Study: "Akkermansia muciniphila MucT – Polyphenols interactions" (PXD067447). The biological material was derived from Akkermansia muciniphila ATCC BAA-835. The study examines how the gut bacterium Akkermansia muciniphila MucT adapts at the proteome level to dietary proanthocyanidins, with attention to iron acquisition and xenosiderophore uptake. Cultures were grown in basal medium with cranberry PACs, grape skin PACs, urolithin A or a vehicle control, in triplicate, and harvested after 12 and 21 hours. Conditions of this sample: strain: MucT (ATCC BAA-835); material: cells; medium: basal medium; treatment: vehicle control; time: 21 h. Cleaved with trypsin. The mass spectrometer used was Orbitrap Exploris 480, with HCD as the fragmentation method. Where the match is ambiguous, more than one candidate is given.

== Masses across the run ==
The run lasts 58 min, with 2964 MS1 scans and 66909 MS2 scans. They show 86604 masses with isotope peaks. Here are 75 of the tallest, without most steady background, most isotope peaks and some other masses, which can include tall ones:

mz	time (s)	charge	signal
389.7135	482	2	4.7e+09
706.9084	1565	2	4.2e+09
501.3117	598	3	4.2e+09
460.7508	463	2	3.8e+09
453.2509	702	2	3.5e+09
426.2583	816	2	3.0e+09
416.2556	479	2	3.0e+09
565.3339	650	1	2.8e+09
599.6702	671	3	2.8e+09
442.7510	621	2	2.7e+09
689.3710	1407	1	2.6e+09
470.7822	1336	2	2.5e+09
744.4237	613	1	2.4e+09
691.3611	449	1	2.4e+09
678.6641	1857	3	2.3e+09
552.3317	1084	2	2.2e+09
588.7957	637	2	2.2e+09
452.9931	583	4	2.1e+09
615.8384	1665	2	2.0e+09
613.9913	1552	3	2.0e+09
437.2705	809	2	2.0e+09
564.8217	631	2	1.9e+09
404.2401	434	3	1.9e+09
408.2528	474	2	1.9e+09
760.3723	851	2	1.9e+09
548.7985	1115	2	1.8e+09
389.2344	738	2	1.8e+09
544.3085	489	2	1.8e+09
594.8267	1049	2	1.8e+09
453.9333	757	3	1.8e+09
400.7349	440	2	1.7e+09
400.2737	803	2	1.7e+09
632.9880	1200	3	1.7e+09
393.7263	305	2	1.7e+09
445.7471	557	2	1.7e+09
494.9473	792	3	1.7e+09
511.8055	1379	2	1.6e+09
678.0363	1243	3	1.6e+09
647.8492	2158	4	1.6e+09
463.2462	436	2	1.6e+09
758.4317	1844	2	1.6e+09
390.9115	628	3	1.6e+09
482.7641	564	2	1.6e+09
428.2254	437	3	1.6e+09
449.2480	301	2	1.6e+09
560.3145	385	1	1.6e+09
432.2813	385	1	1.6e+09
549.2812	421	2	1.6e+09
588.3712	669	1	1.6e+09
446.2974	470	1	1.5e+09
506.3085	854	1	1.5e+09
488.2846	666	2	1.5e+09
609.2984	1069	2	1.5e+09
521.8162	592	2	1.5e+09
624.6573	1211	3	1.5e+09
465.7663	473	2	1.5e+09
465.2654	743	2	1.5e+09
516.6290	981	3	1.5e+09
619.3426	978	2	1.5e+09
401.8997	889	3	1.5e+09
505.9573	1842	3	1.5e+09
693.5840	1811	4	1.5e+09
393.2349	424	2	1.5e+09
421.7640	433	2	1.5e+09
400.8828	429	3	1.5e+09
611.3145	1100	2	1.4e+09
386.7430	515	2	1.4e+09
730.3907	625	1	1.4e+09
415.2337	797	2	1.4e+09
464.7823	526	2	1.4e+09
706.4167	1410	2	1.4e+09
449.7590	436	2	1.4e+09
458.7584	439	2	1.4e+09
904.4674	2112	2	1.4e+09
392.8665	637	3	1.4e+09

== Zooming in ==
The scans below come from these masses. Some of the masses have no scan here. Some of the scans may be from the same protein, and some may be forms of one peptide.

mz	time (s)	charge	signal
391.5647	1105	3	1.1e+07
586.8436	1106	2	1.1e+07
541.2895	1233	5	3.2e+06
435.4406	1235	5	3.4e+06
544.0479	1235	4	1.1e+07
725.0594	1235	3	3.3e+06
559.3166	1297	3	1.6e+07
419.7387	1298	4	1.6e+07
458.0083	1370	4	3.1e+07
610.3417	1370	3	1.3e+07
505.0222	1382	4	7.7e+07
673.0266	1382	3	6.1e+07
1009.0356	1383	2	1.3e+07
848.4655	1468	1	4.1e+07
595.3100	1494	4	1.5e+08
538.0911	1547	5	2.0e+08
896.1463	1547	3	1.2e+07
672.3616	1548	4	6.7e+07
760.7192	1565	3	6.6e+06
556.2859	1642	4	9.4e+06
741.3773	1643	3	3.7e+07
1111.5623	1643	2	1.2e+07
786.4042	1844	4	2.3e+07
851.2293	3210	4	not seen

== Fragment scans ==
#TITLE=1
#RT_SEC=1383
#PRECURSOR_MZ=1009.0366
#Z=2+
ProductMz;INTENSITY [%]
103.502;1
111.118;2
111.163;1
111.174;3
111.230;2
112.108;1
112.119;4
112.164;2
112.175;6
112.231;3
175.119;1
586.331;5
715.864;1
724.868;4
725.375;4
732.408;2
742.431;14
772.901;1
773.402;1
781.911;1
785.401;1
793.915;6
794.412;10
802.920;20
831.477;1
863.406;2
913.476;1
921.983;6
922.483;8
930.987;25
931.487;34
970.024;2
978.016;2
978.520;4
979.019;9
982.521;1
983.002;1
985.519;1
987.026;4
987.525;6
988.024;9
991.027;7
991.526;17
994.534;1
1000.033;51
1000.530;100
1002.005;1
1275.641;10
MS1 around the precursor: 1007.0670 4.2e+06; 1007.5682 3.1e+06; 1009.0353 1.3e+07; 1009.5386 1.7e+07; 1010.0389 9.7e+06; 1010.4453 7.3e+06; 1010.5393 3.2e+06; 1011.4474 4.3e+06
Ions assigned: 175.119 is y1; 586.331 is y6; 732.408 is b6; 742.431 is y7; 793.915 is y14-18^2; 794.412 is y14-17^2; 802.920 is y14^2; 831.477 is b7; 913.476 is b17-17^2; 921.983 is b17^2; 922.483 is b17^2 iso1; 1000.033 is parent-18^2; 1000.530 is parent-17^2; 1275.641 is b11
Proposed peptide: ILADYRVPMTDRGPSVAR (prob. 90%)
Source protein: oligopeptidase A (Amuc_2167, B2UPU6)

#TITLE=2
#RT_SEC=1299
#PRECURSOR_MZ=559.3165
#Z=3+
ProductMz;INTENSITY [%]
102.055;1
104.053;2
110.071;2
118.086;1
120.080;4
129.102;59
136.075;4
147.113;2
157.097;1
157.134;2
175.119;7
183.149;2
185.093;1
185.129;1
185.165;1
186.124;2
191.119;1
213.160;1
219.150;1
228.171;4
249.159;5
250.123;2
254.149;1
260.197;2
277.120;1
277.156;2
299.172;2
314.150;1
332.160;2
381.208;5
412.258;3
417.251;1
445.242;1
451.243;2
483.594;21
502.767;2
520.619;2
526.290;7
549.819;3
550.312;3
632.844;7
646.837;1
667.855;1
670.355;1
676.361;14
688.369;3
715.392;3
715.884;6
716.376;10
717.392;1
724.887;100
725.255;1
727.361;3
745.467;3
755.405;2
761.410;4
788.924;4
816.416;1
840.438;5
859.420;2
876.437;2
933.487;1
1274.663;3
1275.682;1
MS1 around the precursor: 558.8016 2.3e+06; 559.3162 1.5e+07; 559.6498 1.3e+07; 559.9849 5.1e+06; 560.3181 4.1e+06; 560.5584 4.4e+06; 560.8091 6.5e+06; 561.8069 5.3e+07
Ions assigned: 102.055 is immonium E; 104.053 is immonium M; 120.080 is immonium F; 157.097 is internal PS-28; 175.119 is y1; 185.093 is internal PS; 228.171 is b2; 314.150 is internal PSF-18; 332.160 is internal PSF; 381.208 is y6^2; 412.258 is b4; 445.242 is internal PSFL; 451.243 is y11^3; 483.594 is y12^3; 502.767 is y8^2; 526.290 is y13^3; 550.312 is y9-18^2; 632.844 is y10^2; 667.855 is y11-17^2; 676.361 is y11^2; 688.369 is internal PSFLKD; 715.884 is y12-18^2; 716.376 is y12-17^2; 724.887 is y12^2; 761.410 is y6; 876.437 is y7
Proposed peptide: VKPSFLKDMEAVRR (prob. 99%)
Source protein: oligopeptidase A (Amuc_2167, B2UPU6)

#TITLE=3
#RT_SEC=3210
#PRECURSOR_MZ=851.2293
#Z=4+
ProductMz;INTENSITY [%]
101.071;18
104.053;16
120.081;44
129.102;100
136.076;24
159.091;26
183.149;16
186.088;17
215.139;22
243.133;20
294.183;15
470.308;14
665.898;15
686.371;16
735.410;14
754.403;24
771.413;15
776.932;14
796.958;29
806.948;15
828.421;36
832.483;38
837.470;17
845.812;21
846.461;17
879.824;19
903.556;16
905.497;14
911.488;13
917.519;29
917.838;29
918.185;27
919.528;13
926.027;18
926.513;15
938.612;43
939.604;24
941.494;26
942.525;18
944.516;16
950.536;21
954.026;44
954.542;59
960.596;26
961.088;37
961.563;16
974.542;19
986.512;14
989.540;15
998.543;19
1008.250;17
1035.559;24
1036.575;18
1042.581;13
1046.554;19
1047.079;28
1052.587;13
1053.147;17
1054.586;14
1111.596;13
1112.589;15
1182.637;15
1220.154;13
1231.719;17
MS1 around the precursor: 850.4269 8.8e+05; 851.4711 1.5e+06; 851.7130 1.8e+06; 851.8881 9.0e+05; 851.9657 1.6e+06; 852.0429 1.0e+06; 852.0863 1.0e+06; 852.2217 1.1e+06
Ions assigned: none made
Proposed peptide: no peptide assigned

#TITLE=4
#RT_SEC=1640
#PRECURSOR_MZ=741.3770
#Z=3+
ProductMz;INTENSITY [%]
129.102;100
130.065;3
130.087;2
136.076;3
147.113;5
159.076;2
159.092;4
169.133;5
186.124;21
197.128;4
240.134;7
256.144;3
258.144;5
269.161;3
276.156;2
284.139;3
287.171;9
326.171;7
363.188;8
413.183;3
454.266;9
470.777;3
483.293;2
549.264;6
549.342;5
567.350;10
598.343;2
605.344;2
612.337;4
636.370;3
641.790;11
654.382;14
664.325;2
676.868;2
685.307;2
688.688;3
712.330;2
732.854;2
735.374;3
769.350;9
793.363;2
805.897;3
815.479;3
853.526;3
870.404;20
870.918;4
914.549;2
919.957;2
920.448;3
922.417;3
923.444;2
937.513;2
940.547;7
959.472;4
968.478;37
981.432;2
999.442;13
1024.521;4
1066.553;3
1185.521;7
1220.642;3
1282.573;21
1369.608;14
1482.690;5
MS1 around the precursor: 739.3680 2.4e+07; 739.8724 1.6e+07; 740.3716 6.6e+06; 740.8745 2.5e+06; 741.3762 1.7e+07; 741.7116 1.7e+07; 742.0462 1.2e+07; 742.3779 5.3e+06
Ions assigned: 129.102 is y1-18; 130.087 is y1-17; 136.076 is immonium Y; 147.113 is y1; 159.076 is b2; 159.092 is immonium W; 169.133 is internal PV-28; 186.124 is internal GK; 197.128 is internal PV; 256.144 is internal PW-28; 258.144 is y2-18; 269.161 is b3-18; 276.156 is y2; 284.139 is internal PW; 287.171 is b3; 326.171 is internal PVE; 363.188 is y3; 413.183 is internal PWE; 454.266 is internal KPVE; 470.777 is b9^2; 483.293 is b5; 549.264 is y4; 567.350 is internal PVEKL; 612.337 is b6; 641.790 is y10^2; 654.382 is internal PVEKLS; 676.868 is b12^2; 685.307 is y11^2; 688.688 is y17^3; 712.330 is y5; 735.374 is parent-18^3; 769.350 is y6; 805.897 is y13^2; 870.404 is y7; 919.957 is y15^2; 940.547 is b9; 959.472 is y16-18^2; 968.478 is y16^2; 981.432 is y8-18; 999.442 is y8; 1185.521 is y9; 1282.573 is y10; 1369.608 is y11; 1482.690 is y12
Proposed peptide: TGKPVEKLSPWETGYWSEK (prob. 99%)
Source protein: oligopeptidase A (Amuc_2167, B2UPU6)

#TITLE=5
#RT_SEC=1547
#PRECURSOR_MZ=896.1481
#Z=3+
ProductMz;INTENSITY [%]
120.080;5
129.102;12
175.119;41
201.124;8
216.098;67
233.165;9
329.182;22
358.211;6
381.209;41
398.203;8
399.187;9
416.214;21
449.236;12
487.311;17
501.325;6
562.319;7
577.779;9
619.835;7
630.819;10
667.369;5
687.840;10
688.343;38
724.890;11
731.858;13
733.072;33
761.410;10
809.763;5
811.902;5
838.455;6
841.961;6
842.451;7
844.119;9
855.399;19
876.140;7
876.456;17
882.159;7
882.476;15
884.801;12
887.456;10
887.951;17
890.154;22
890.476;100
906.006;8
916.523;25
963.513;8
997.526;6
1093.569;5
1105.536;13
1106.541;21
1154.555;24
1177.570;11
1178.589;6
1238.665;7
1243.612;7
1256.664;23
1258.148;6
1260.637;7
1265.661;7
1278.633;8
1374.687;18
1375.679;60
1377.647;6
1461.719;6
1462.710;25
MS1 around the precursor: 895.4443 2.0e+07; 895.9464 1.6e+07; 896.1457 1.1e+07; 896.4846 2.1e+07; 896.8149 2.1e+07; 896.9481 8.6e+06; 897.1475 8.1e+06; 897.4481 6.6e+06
Against scan 2, this peptide measures about 1010.49 Da heavier. Shared peaks include that scan's y1, y6, y6^2 and y12^2. Shifted by that mass: that scan's b2 to 1238.665 (b10 here).
Ions assigned: 120.080 is immonium F; 175.119 is y1; 233.165 is a2; 381.209 is y6^2; 501.325 is y4; 619.835 is b10^2; 724.890 is y12^2; 761.410 is y6; 841.961 is b14^2; 855.399 is b7; 890.154 is parent-18^3; 890.476 is parent-17^3; 906.006 is b15^2; 916.523 is y15^2; 963.513 is b16^2; 1093.569 is b18^2; 1238.665 is b10; 1256.664 is b21^2
Proposed peptide: FINDLHDRVKPSFLKDMEAVRR (prob. 90%)
Source protein: oligopeptidase A (Amuc_2167, B2UPU6)
Probably co-isolated: TNISPTAGEDEILSQSK [z=2] - 216.098 is b2; 329.182 is b3; 416.214 is b4; 449.236 is y4; 562.319 is y5; 1105.536 is y10; 1461.719 is y14

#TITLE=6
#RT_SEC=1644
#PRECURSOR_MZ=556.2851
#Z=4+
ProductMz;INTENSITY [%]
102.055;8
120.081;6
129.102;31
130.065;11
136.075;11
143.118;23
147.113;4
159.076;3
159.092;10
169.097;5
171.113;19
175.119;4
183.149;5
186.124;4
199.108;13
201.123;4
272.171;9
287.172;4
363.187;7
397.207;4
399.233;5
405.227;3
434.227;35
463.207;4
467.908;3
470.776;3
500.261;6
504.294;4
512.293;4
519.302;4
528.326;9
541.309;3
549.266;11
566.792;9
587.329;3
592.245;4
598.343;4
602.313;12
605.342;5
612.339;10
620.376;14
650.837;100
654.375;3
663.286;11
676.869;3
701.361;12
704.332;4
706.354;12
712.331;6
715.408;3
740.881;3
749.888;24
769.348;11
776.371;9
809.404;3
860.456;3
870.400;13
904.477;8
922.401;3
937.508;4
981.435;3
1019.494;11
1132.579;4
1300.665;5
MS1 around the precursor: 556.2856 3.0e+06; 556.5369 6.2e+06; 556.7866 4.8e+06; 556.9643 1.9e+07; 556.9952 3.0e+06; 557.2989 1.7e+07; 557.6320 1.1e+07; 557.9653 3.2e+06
The same neutral mass as scan 4, at another charge and at about the same time. The peaks in common include that scan's b9^2, b12^2, y1, y3, y4, y5, y6 and y7.
Ions assigned: 102.055 is immonium E; 129.102 is y1-18; 136.075 is immonium Y; 147.113 is y1; 159.076 is b2; 159.092 is immonium W; 287.172 is b3; 363.187 is y3; 470.776 is b9^2; 519.302 is b10^2; 549.266 is y4; 612.339 is b6; 676.869 is b12^2; 712.331 is y5; 769.348 is y6; 870.400 is y7; 981.435 is y8-18
Proposed peptide: TGKPVEKLSPWETGYWSEK (prob. 99%)
Source protein: oligopeptidase A (Amuc_2167, B2UPU6)
Probably co-isolated: GIPTPAIDKLAEQGCR [z=3] - 171.113 is b2; 175.119 is y1; 463.207 is y4; 663.286 is y6; 776.371 is y7; 1019.494 is y9; 1132.579 is y10; 1300.665 is y12

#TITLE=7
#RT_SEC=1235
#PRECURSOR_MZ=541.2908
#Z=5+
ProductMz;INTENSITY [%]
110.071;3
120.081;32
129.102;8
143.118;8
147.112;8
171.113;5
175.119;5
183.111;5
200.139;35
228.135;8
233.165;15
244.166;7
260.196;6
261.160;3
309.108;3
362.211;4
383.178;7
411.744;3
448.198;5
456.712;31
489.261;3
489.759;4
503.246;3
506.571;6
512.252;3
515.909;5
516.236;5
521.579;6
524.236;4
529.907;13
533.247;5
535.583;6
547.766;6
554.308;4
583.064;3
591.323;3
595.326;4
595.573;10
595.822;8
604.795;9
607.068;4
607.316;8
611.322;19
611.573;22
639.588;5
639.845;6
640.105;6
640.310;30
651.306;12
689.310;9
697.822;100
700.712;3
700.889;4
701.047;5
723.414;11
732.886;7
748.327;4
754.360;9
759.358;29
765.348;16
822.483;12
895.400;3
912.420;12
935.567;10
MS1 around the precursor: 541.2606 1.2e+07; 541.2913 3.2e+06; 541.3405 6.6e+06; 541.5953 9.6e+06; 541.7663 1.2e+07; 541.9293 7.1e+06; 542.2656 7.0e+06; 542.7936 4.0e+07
Ions assigned: 110.071 is immonium H; 120.081 is immonium F; 175.119 is y1; 233.165 is a2; 261.160 is b2; 489.261 is y20^5; 611.322 is b10-17^2; 700.712 is y17^3; 700.889 is y12-64^2; 701.047 is y17^3 iso1; 732.886 is y12^2
Proposed peptide: FINDLHDRVKPSFLKDM(ox)EAVRR (prob. 60%)
Source protein: oligopeptidase A (Amuc_2167, B2UPU6), if the peptide is right

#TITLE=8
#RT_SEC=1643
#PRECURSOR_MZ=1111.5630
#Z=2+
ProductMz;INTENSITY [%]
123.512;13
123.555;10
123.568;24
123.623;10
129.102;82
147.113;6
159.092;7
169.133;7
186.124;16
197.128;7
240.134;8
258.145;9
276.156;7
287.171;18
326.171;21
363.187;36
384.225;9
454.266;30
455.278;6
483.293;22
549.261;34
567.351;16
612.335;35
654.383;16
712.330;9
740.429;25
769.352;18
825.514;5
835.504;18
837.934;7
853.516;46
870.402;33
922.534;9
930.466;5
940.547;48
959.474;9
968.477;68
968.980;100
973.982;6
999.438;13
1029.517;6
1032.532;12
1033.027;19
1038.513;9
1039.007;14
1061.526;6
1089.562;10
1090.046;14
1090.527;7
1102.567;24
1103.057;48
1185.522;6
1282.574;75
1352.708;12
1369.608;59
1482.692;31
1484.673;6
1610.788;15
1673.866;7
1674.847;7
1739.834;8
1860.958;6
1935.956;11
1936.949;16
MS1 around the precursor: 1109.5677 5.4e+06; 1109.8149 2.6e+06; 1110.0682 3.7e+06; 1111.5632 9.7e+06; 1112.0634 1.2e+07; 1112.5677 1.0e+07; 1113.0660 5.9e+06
Same neutral mass as scan 6, at another charge and at about the same time. The peaks in common include that scan's b3, b6, y1, y3, y4, y5, y6 and y7.
Ions assigned: 129.102 is y1-18; 147.113 is y1; 159.092 is immonium W; 169.133 is internal PV-28; 186.124 is internal GK; 197.128 is internal PV; 258.145 is y2-18; 276.156 is y2; 287.171 is b3; 326.171 is internal PVE; 363.187 is y3; 384.225 is b4; 454.266 is internal KPVE; 483.293 is b5; 549.261 is y4; 567.351 is internal PVEKL; 612.335 is b6; 654.383 is internal PVEKLS; 712.330 is y5; 740.429 is b7; 769.352 is y6; 825.514 is a8; 835.504 is b8-18; 853.516 is b8; 870.402 is y7; 922.534 is b9-18; 930.466 is b16^2; 940.547 is b9; 959.474 is y16-18^2; 968.477 is y16^2; 968.980 is y16^2 iso1; 973.982 is b17^2; 999.438 is y8; 1032.532 is y17^2; 1033.027 is y17^2 iso1; 1038.513 is b18^2; 1039.007 is b18^2 iso1; 1102.567 is parent-18^2; 1103.057 is parent-17^2; 1185.522 is y9; 1282.574 is y10; 1352.708 is b12; 1369.608 is y11; 1482.692 is y12; 1610.788 is y13; 1673.866 is b15; 1739.834 is y14; 1935.956 is y16; 1936.949 is y16 iso1
Proposed peptide: TGKPVEKLSPWETGYWSEK (prob. 99%)
Source protein: oligopeptidase A (Amuc_2167, B2UPU6)

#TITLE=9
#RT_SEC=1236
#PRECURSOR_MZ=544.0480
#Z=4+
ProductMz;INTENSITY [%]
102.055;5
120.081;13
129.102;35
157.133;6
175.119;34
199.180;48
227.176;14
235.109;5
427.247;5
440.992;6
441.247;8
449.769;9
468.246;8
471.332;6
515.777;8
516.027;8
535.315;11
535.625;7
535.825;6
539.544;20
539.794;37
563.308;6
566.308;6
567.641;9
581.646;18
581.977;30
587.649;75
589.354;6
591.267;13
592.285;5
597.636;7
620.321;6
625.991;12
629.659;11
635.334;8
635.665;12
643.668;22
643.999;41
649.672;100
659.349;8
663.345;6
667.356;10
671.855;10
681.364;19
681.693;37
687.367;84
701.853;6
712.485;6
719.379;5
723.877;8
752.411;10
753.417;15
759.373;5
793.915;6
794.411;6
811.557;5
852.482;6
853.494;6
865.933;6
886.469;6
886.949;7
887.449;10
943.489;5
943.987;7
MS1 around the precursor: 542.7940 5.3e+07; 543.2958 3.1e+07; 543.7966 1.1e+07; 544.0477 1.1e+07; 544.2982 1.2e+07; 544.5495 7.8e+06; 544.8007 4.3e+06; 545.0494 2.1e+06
Ions assigned: 175.119 is y1; 199.180 is a2; 227.176 is b2; 449.769 is y8^2; 515.777 is y18^4; 516.027 is y18^4 iso1; 539.544 is parent-18^4; 539.794 is parent-17^4; 587.649 is y15^3; 625.991 is y16^3; 649.672 is y17^3; 663.345 is y12-17^2; 671.855 is y12^2; 687.367 is y18^3; 886.469 is b16^2
Proposed peptide: ILADYRVPMTDRGPSVARR (prob. 90%)
Source protein: oligopeptidase A (Amuc_2167, B2UPU6)

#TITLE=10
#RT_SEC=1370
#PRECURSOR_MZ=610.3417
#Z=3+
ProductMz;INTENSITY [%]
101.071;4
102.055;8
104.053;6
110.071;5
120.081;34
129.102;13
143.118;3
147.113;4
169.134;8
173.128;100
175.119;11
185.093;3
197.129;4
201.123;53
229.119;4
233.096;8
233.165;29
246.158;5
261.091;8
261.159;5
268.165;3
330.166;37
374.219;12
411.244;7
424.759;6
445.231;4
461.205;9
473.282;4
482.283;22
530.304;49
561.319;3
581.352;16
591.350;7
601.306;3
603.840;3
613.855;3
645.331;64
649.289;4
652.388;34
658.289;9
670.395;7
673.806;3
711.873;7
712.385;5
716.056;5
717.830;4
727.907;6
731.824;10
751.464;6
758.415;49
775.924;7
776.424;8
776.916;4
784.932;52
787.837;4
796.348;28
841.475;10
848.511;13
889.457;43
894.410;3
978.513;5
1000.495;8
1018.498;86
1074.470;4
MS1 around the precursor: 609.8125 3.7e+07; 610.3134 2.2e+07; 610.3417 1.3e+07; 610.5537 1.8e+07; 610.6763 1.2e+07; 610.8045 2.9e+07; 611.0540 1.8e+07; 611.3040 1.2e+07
Ions assigned: 110.071 is immonium H; 120.081 is immonium F; 129.102 is y1-18; 147.113 is y1; 233.165 is a2; 261.159 is b2; 561.319 is y14^3; 591.350 is y5; 613.855 is y10^2; 670.395 is y11^2; 711.873 is b12^2; 727.907 is y12^2; 775.924 is y13-18^2; 776.424 is y13-17^2; 784.932 is y13^2; 841.475 is y14^2
Proposed peptide: FINDLHDRVKPSFLK (prob. 99%)
Source protein: oligopeptidase A (Amuc_2167, B2UPU6)
Probably co-isolated: TVEMLDGVQAR [z=2] - 175.119 is y1; 201.123 is b2; 246.158 is y2; 330.166 is b3; 461.205 is b4; 473.282 is y4; 530.304 is y5; 645.331 is y6; 758.415 is y7; 889.457 is y8; 1018.498 is y9

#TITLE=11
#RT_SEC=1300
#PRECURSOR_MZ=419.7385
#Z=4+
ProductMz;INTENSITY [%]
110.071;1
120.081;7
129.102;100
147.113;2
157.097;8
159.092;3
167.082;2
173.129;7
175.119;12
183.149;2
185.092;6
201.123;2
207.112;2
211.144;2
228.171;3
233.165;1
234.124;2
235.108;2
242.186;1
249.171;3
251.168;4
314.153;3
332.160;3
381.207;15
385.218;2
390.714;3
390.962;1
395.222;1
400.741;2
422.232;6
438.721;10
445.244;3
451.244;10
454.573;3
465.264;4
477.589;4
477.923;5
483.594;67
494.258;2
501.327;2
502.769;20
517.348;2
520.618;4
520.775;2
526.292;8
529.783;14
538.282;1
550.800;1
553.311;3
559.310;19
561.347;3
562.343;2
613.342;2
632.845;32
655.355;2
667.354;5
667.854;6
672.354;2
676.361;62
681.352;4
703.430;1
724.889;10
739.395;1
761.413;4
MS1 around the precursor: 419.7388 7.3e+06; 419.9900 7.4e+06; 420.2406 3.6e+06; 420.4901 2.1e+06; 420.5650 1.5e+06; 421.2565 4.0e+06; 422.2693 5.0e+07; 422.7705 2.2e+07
Same neutral mass as scan 2, at another charge and at about the same time. The peaks in common include scan 2's y6^2, y8^2, y10^2, y11^2, y11^3, y12^2, y12^3 and y13^3.
Ions assigned: 120.081 is immonium F; 157.097 is internal PS-28; 167.082 is internal PS-18; 175.119 is y1; 185.092 is internal PS; 207.112 is internal SF-28; 211.144 is b2-17; 228.171 is b2; 235.108 is internal SF; 242.186 is internal LK; 251.168 is y4^2; 332.160 is internal PSF; 381.207 is y6^2; 422.232 is y10^3; 438.721 is y7^2; 445.244 is internal PSFL; 451.244 is y11^3; 483.594 is y12^3; 494.258 is y8-17^2; 501.327 is y4; 502.769 is y8^2; 526.292 is y13^3; 550.800 is y9-17^2; 559.310 is y9^2; 613.342 is y5-17; 632.845 is y10^2; 667.354 is y11-18^2; 667.854 is y11-17^2; 676.361 is y11^2; 724.889 is y12^2; 761.413 is y6
Proposed peptide: VKPSFLKDMEAVRR (prob. 99%)
Source protein: oligopeptidase A (Amuc_2167, B2UPU6)

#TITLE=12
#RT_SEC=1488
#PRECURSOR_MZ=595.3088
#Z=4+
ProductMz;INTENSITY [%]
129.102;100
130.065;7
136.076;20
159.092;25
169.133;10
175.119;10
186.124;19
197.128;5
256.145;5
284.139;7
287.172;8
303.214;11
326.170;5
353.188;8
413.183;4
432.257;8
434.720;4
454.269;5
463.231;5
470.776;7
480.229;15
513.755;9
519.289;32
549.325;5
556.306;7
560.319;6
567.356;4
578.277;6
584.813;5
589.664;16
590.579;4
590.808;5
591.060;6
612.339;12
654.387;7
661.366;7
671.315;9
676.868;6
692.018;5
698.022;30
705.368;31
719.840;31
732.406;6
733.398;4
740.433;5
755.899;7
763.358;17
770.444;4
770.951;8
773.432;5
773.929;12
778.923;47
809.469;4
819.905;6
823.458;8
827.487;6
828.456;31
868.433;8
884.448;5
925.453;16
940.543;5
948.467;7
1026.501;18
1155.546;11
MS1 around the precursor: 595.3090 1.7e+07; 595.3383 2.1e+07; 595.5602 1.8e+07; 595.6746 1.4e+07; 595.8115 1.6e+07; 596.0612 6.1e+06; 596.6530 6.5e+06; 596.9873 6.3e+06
Compared with scan 8, the neutral mass is about 156.09 Da heavier. The peaks in common include scan 8's b3, b6, b7 and b9. Moved by the same mass: scan 8's y1 to 303.214 (y2 here), y2 to 432.257 (y3 here), y3 to 519.289 (y4 here), y4 to 705.368 (y5 here), y5 to 868.433 (y6 here).
Ions assigned: 136.076 is immonium Y; 159.092 is immonium W; 169.133 is internal PV-28; 175.119 is y1; 186.124 is internal GK; 197.128 is internal PV; 256.145 is internal PW-28; 284.139 is internal PW; 287.172 is b3; 303.214 is y2; 326.170 is internal PVE; 353.188 is y5^2; 413.183 is internal PWE; 432.257 is y3; 434.720 is y6^2; 454.269 is internal KPVE; 463.231 is y7^2; 470.776 is b9^2; 480.229 is y11^3; 513.755 is y8^2; 519.289 is y4; 578.277 is y9^2; 590.808 is parent-18^4; 591.060 is parent-18^4 iso1; 612.339 is b6; 654.387 is internal PVEKLS; 671.315 is y10^2; 676.868 is b12^2; 698.022 is y17^3; 705.368 is y5; 719.840 is y11^2; 740.433 is b7; 755.899 is b14^2; 763.358 is y12^2; 819.905 is y13^2; 868.433 is y6; 925.453 is y7; 940.543 is b9; 948.467 is y15^2; 1026.501 is y8; 1155.546 is y9
Proposed peptide: TGKPVEKLSPWETGYWSEKR (prob. 99%)
Source protein: oligopeptidase A (Amuc_2167, B2UPU6)

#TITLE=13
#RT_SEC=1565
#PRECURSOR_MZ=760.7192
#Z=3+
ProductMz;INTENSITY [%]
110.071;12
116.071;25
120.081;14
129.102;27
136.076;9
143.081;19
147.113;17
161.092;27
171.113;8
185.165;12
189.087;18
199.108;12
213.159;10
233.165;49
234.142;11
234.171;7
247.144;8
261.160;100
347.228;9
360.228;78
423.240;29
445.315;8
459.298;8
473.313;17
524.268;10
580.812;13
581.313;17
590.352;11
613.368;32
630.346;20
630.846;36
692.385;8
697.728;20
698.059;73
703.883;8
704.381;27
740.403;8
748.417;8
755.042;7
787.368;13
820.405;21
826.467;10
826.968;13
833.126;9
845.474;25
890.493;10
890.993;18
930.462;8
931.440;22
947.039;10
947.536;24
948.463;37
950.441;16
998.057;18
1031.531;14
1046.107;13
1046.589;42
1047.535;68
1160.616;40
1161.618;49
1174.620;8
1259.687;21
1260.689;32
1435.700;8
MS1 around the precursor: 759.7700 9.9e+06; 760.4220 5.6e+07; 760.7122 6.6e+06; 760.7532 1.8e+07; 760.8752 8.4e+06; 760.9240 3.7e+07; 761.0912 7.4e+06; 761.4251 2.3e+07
Ions assigned: 110.071 is immonium H; 136.076 is immonium Y; 423.240 is y8^2; 524.268 is b5-18; 748.417 is y7; 755.042 is parent-17^3; 787.368 is b7; 845.474 is y8; 950.441 is b8; 1031.531 is y10; 1435.700 is b13
Proposed peptide: RAGAWMNYLSVGEPPHGGKPR (prob. 90%)
Source protein: oligopeptidase A (Amuc_2167, B2UPU6)
Probably co-isolated: IFVIVQDDKDLSK [z=2] - 147.113 is y1; 261.160 is b2; 347.228 is y3; 360.228 is b3; 473.313 is b4; 590.352 is y5; 820.405 is y7; 948.463 is y8; 1047.535 is y9; 1160.616 is y10; 1259.687 is y11

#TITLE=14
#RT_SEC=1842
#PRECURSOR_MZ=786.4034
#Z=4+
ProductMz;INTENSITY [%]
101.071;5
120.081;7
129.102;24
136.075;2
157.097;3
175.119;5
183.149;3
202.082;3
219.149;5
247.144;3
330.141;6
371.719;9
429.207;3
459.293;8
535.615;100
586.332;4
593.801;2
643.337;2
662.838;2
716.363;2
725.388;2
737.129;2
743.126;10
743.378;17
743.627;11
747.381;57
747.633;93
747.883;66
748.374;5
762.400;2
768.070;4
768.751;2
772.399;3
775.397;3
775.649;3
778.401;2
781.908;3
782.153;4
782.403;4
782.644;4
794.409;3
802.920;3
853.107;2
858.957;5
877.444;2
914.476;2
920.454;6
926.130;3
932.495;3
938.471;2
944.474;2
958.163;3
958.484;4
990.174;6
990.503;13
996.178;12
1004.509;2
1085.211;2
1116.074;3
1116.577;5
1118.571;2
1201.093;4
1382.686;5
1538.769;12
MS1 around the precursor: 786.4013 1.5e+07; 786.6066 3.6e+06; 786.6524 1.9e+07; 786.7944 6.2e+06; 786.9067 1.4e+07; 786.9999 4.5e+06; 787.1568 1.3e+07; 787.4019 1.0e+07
Compared with scan 1, the neutral mass is about 1125.53 Da heavier. Shared peaks include that scan's y1, y6 and y14^2.
Ions assigned: 129.102 is a2; 136.075 is immonium Y; 157.097 is b2; 175.119 is y1; 371.719 is y7^2; 535.615 is y14^3; 586.332 is y6; 593.801 is y11^2; 643.337 is y12^2; 747.381 is y26^4; 747.633 is y26^4 iso1; 747.883 is y26^4 iso2; 768.070 is y20^3; 781.908 is parent-18^4; 782.153 is parent-17^4; 782.403 is parent-17^4 iso1; 794.409 is y14-17^2; 802.920 is y14^2; 853.107 is b22^3; 920.454 is b16-18^2; 926.130 is y24^3; 990.174 is b27^3; 990.503 is b27^3 iso1; 996.178 is y26^3; 1201.093 is b21^2; 1538.769 is b14
Proposed peptide: GVPLEETDERILADYRVPMTDRGPSVAR (prob. 90%)
Source protein: oligopeptidase A (Amuc_2167, B2UPU6)

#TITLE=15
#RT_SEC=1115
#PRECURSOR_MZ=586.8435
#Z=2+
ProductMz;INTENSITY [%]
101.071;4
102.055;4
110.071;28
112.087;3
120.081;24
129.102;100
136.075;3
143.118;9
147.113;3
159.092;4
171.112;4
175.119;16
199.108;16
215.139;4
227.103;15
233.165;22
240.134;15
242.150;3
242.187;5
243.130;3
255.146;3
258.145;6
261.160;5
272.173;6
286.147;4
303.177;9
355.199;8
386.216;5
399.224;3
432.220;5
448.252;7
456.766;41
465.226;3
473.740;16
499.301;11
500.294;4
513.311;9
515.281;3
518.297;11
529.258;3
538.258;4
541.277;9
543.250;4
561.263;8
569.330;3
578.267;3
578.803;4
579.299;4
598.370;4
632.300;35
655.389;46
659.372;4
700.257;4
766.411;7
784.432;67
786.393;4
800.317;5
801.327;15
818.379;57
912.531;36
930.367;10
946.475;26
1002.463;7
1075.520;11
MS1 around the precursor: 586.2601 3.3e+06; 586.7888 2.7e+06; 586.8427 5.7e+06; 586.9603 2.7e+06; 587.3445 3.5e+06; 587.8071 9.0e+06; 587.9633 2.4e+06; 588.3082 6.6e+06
Ions assigned: 102.055 is immonium E; 112.087 is immonium R-17; 120.081 is immonium F; 175.119 is y1; 233.165 is a2; 255.146 is y2-17; 261.160 is b2; 272.173 is y2; 386.216 is y3; 399.224 is internal EGVL; 448.252 is y8-17^2; 456.766 is y8^2; 499.301 is y4; 500.294 is b4-18; 513.311 is y9^2; 518.297 is b4; 598.370 is y5; 655.389 is y6; 766.411 is y7-18; 784.432 is y7; 912.531 is y8
Proposed peptide: FLKEGVLNPR (prob. 99%)
Source protein: oligopeptidase A (Amuc_2167, B2UPU6)

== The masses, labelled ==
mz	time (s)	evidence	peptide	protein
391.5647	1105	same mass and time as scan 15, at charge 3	FLKEGVLNPR	oligopeptidase A (B2UPU6)
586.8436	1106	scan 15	FLKEGVLNPR	oligopeptidase A (B2UPU6)
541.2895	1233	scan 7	FINDLHDRVKPSFLKDM(ox)EAVRR (uncertain)	oligopeptidase A (B2UPU6), if the peptide is right
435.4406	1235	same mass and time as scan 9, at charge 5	ILADYRVPMTDRGPSVARR	oligopeptidase A (B2UPU6)
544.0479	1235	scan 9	ILADYRVPMTDRGPSVARR	oligopeptidase A (B2UPU6)
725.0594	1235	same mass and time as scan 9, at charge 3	ILADYRVPMTDRGPSVARR	oligopeptidase A (B2UPU6)
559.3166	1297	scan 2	VKPSFLKDMEAVRR	oligopeptidase A (B2UPU6)
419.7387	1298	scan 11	VKPSFLKDMEAVRR	oligopeptidase A (B2UPU6)
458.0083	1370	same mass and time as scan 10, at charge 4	FINDLHDRVKPSFLK	oligopeptidase A (B2UPU6)
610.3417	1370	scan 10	FINDLHDRVKPSFLK	oligopeptidase A (B2UPU6)
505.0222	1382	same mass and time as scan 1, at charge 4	ILADYRVPMTDRGPSVAR	oligopeptidase A (B2UPU6)
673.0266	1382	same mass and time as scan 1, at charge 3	ILADYRVPMTDRGPSVAR	oligopeptidase A (B2UPU6)
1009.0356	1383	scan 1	ILADYRVPMTDRGPSVAR	oligopeptidase A (B2UPU6)
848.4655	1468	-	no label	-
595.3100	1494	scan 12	TGKPVEKLSPWETGYWSEKR	oligopeptidase A (B2UPU6)
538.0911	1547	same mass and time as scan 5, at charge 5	FINDLHDRVKPSFLKDMEAVRR	oligopeptidase A (B2UPU6)
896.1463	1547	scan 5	FINDLHDRVKPSFLKDMEAVRR	oligopeptidase A (B2UPU6)
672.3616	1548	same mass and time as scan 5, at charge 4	FINDLHDRVKPSFLKDMEAVRR	oligopeptidase A (B2UPU6)
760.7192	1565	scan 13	RAGAWMNYLSVGEPPHGGKPR	oligopeptidase A (B2UPU6)
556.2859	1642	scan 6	TGKPVEKLSPWETGYWSEK	oligopeptidase A (B2UPU6)
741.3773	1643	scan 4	TGKPVEKLSPWETGYWSEK	oligopeptidase A (B2UPU6)
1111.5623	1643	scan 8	TGKPVEKLSPWETGYWSEK	oligopeptidase A (B2UPU6)
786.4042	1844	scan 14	GVPLEETDERILADYRVPMTDRGPSVAR	oligopeptidase A (B2UPU6)
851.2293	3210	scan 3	no label	-

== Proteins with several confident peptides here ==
- Scans 1, 2, 4, 5, 6, 8, 9, 10, 11, 12, 13, 14 and 15: 10 peptides of oligopeptidase A (Amuc_2167, B2UPU6). These scans cover residues 298-319, 325-344, 437-457, 589-617 and 649-658 of its 700 residues. Scan 7 may belong here too.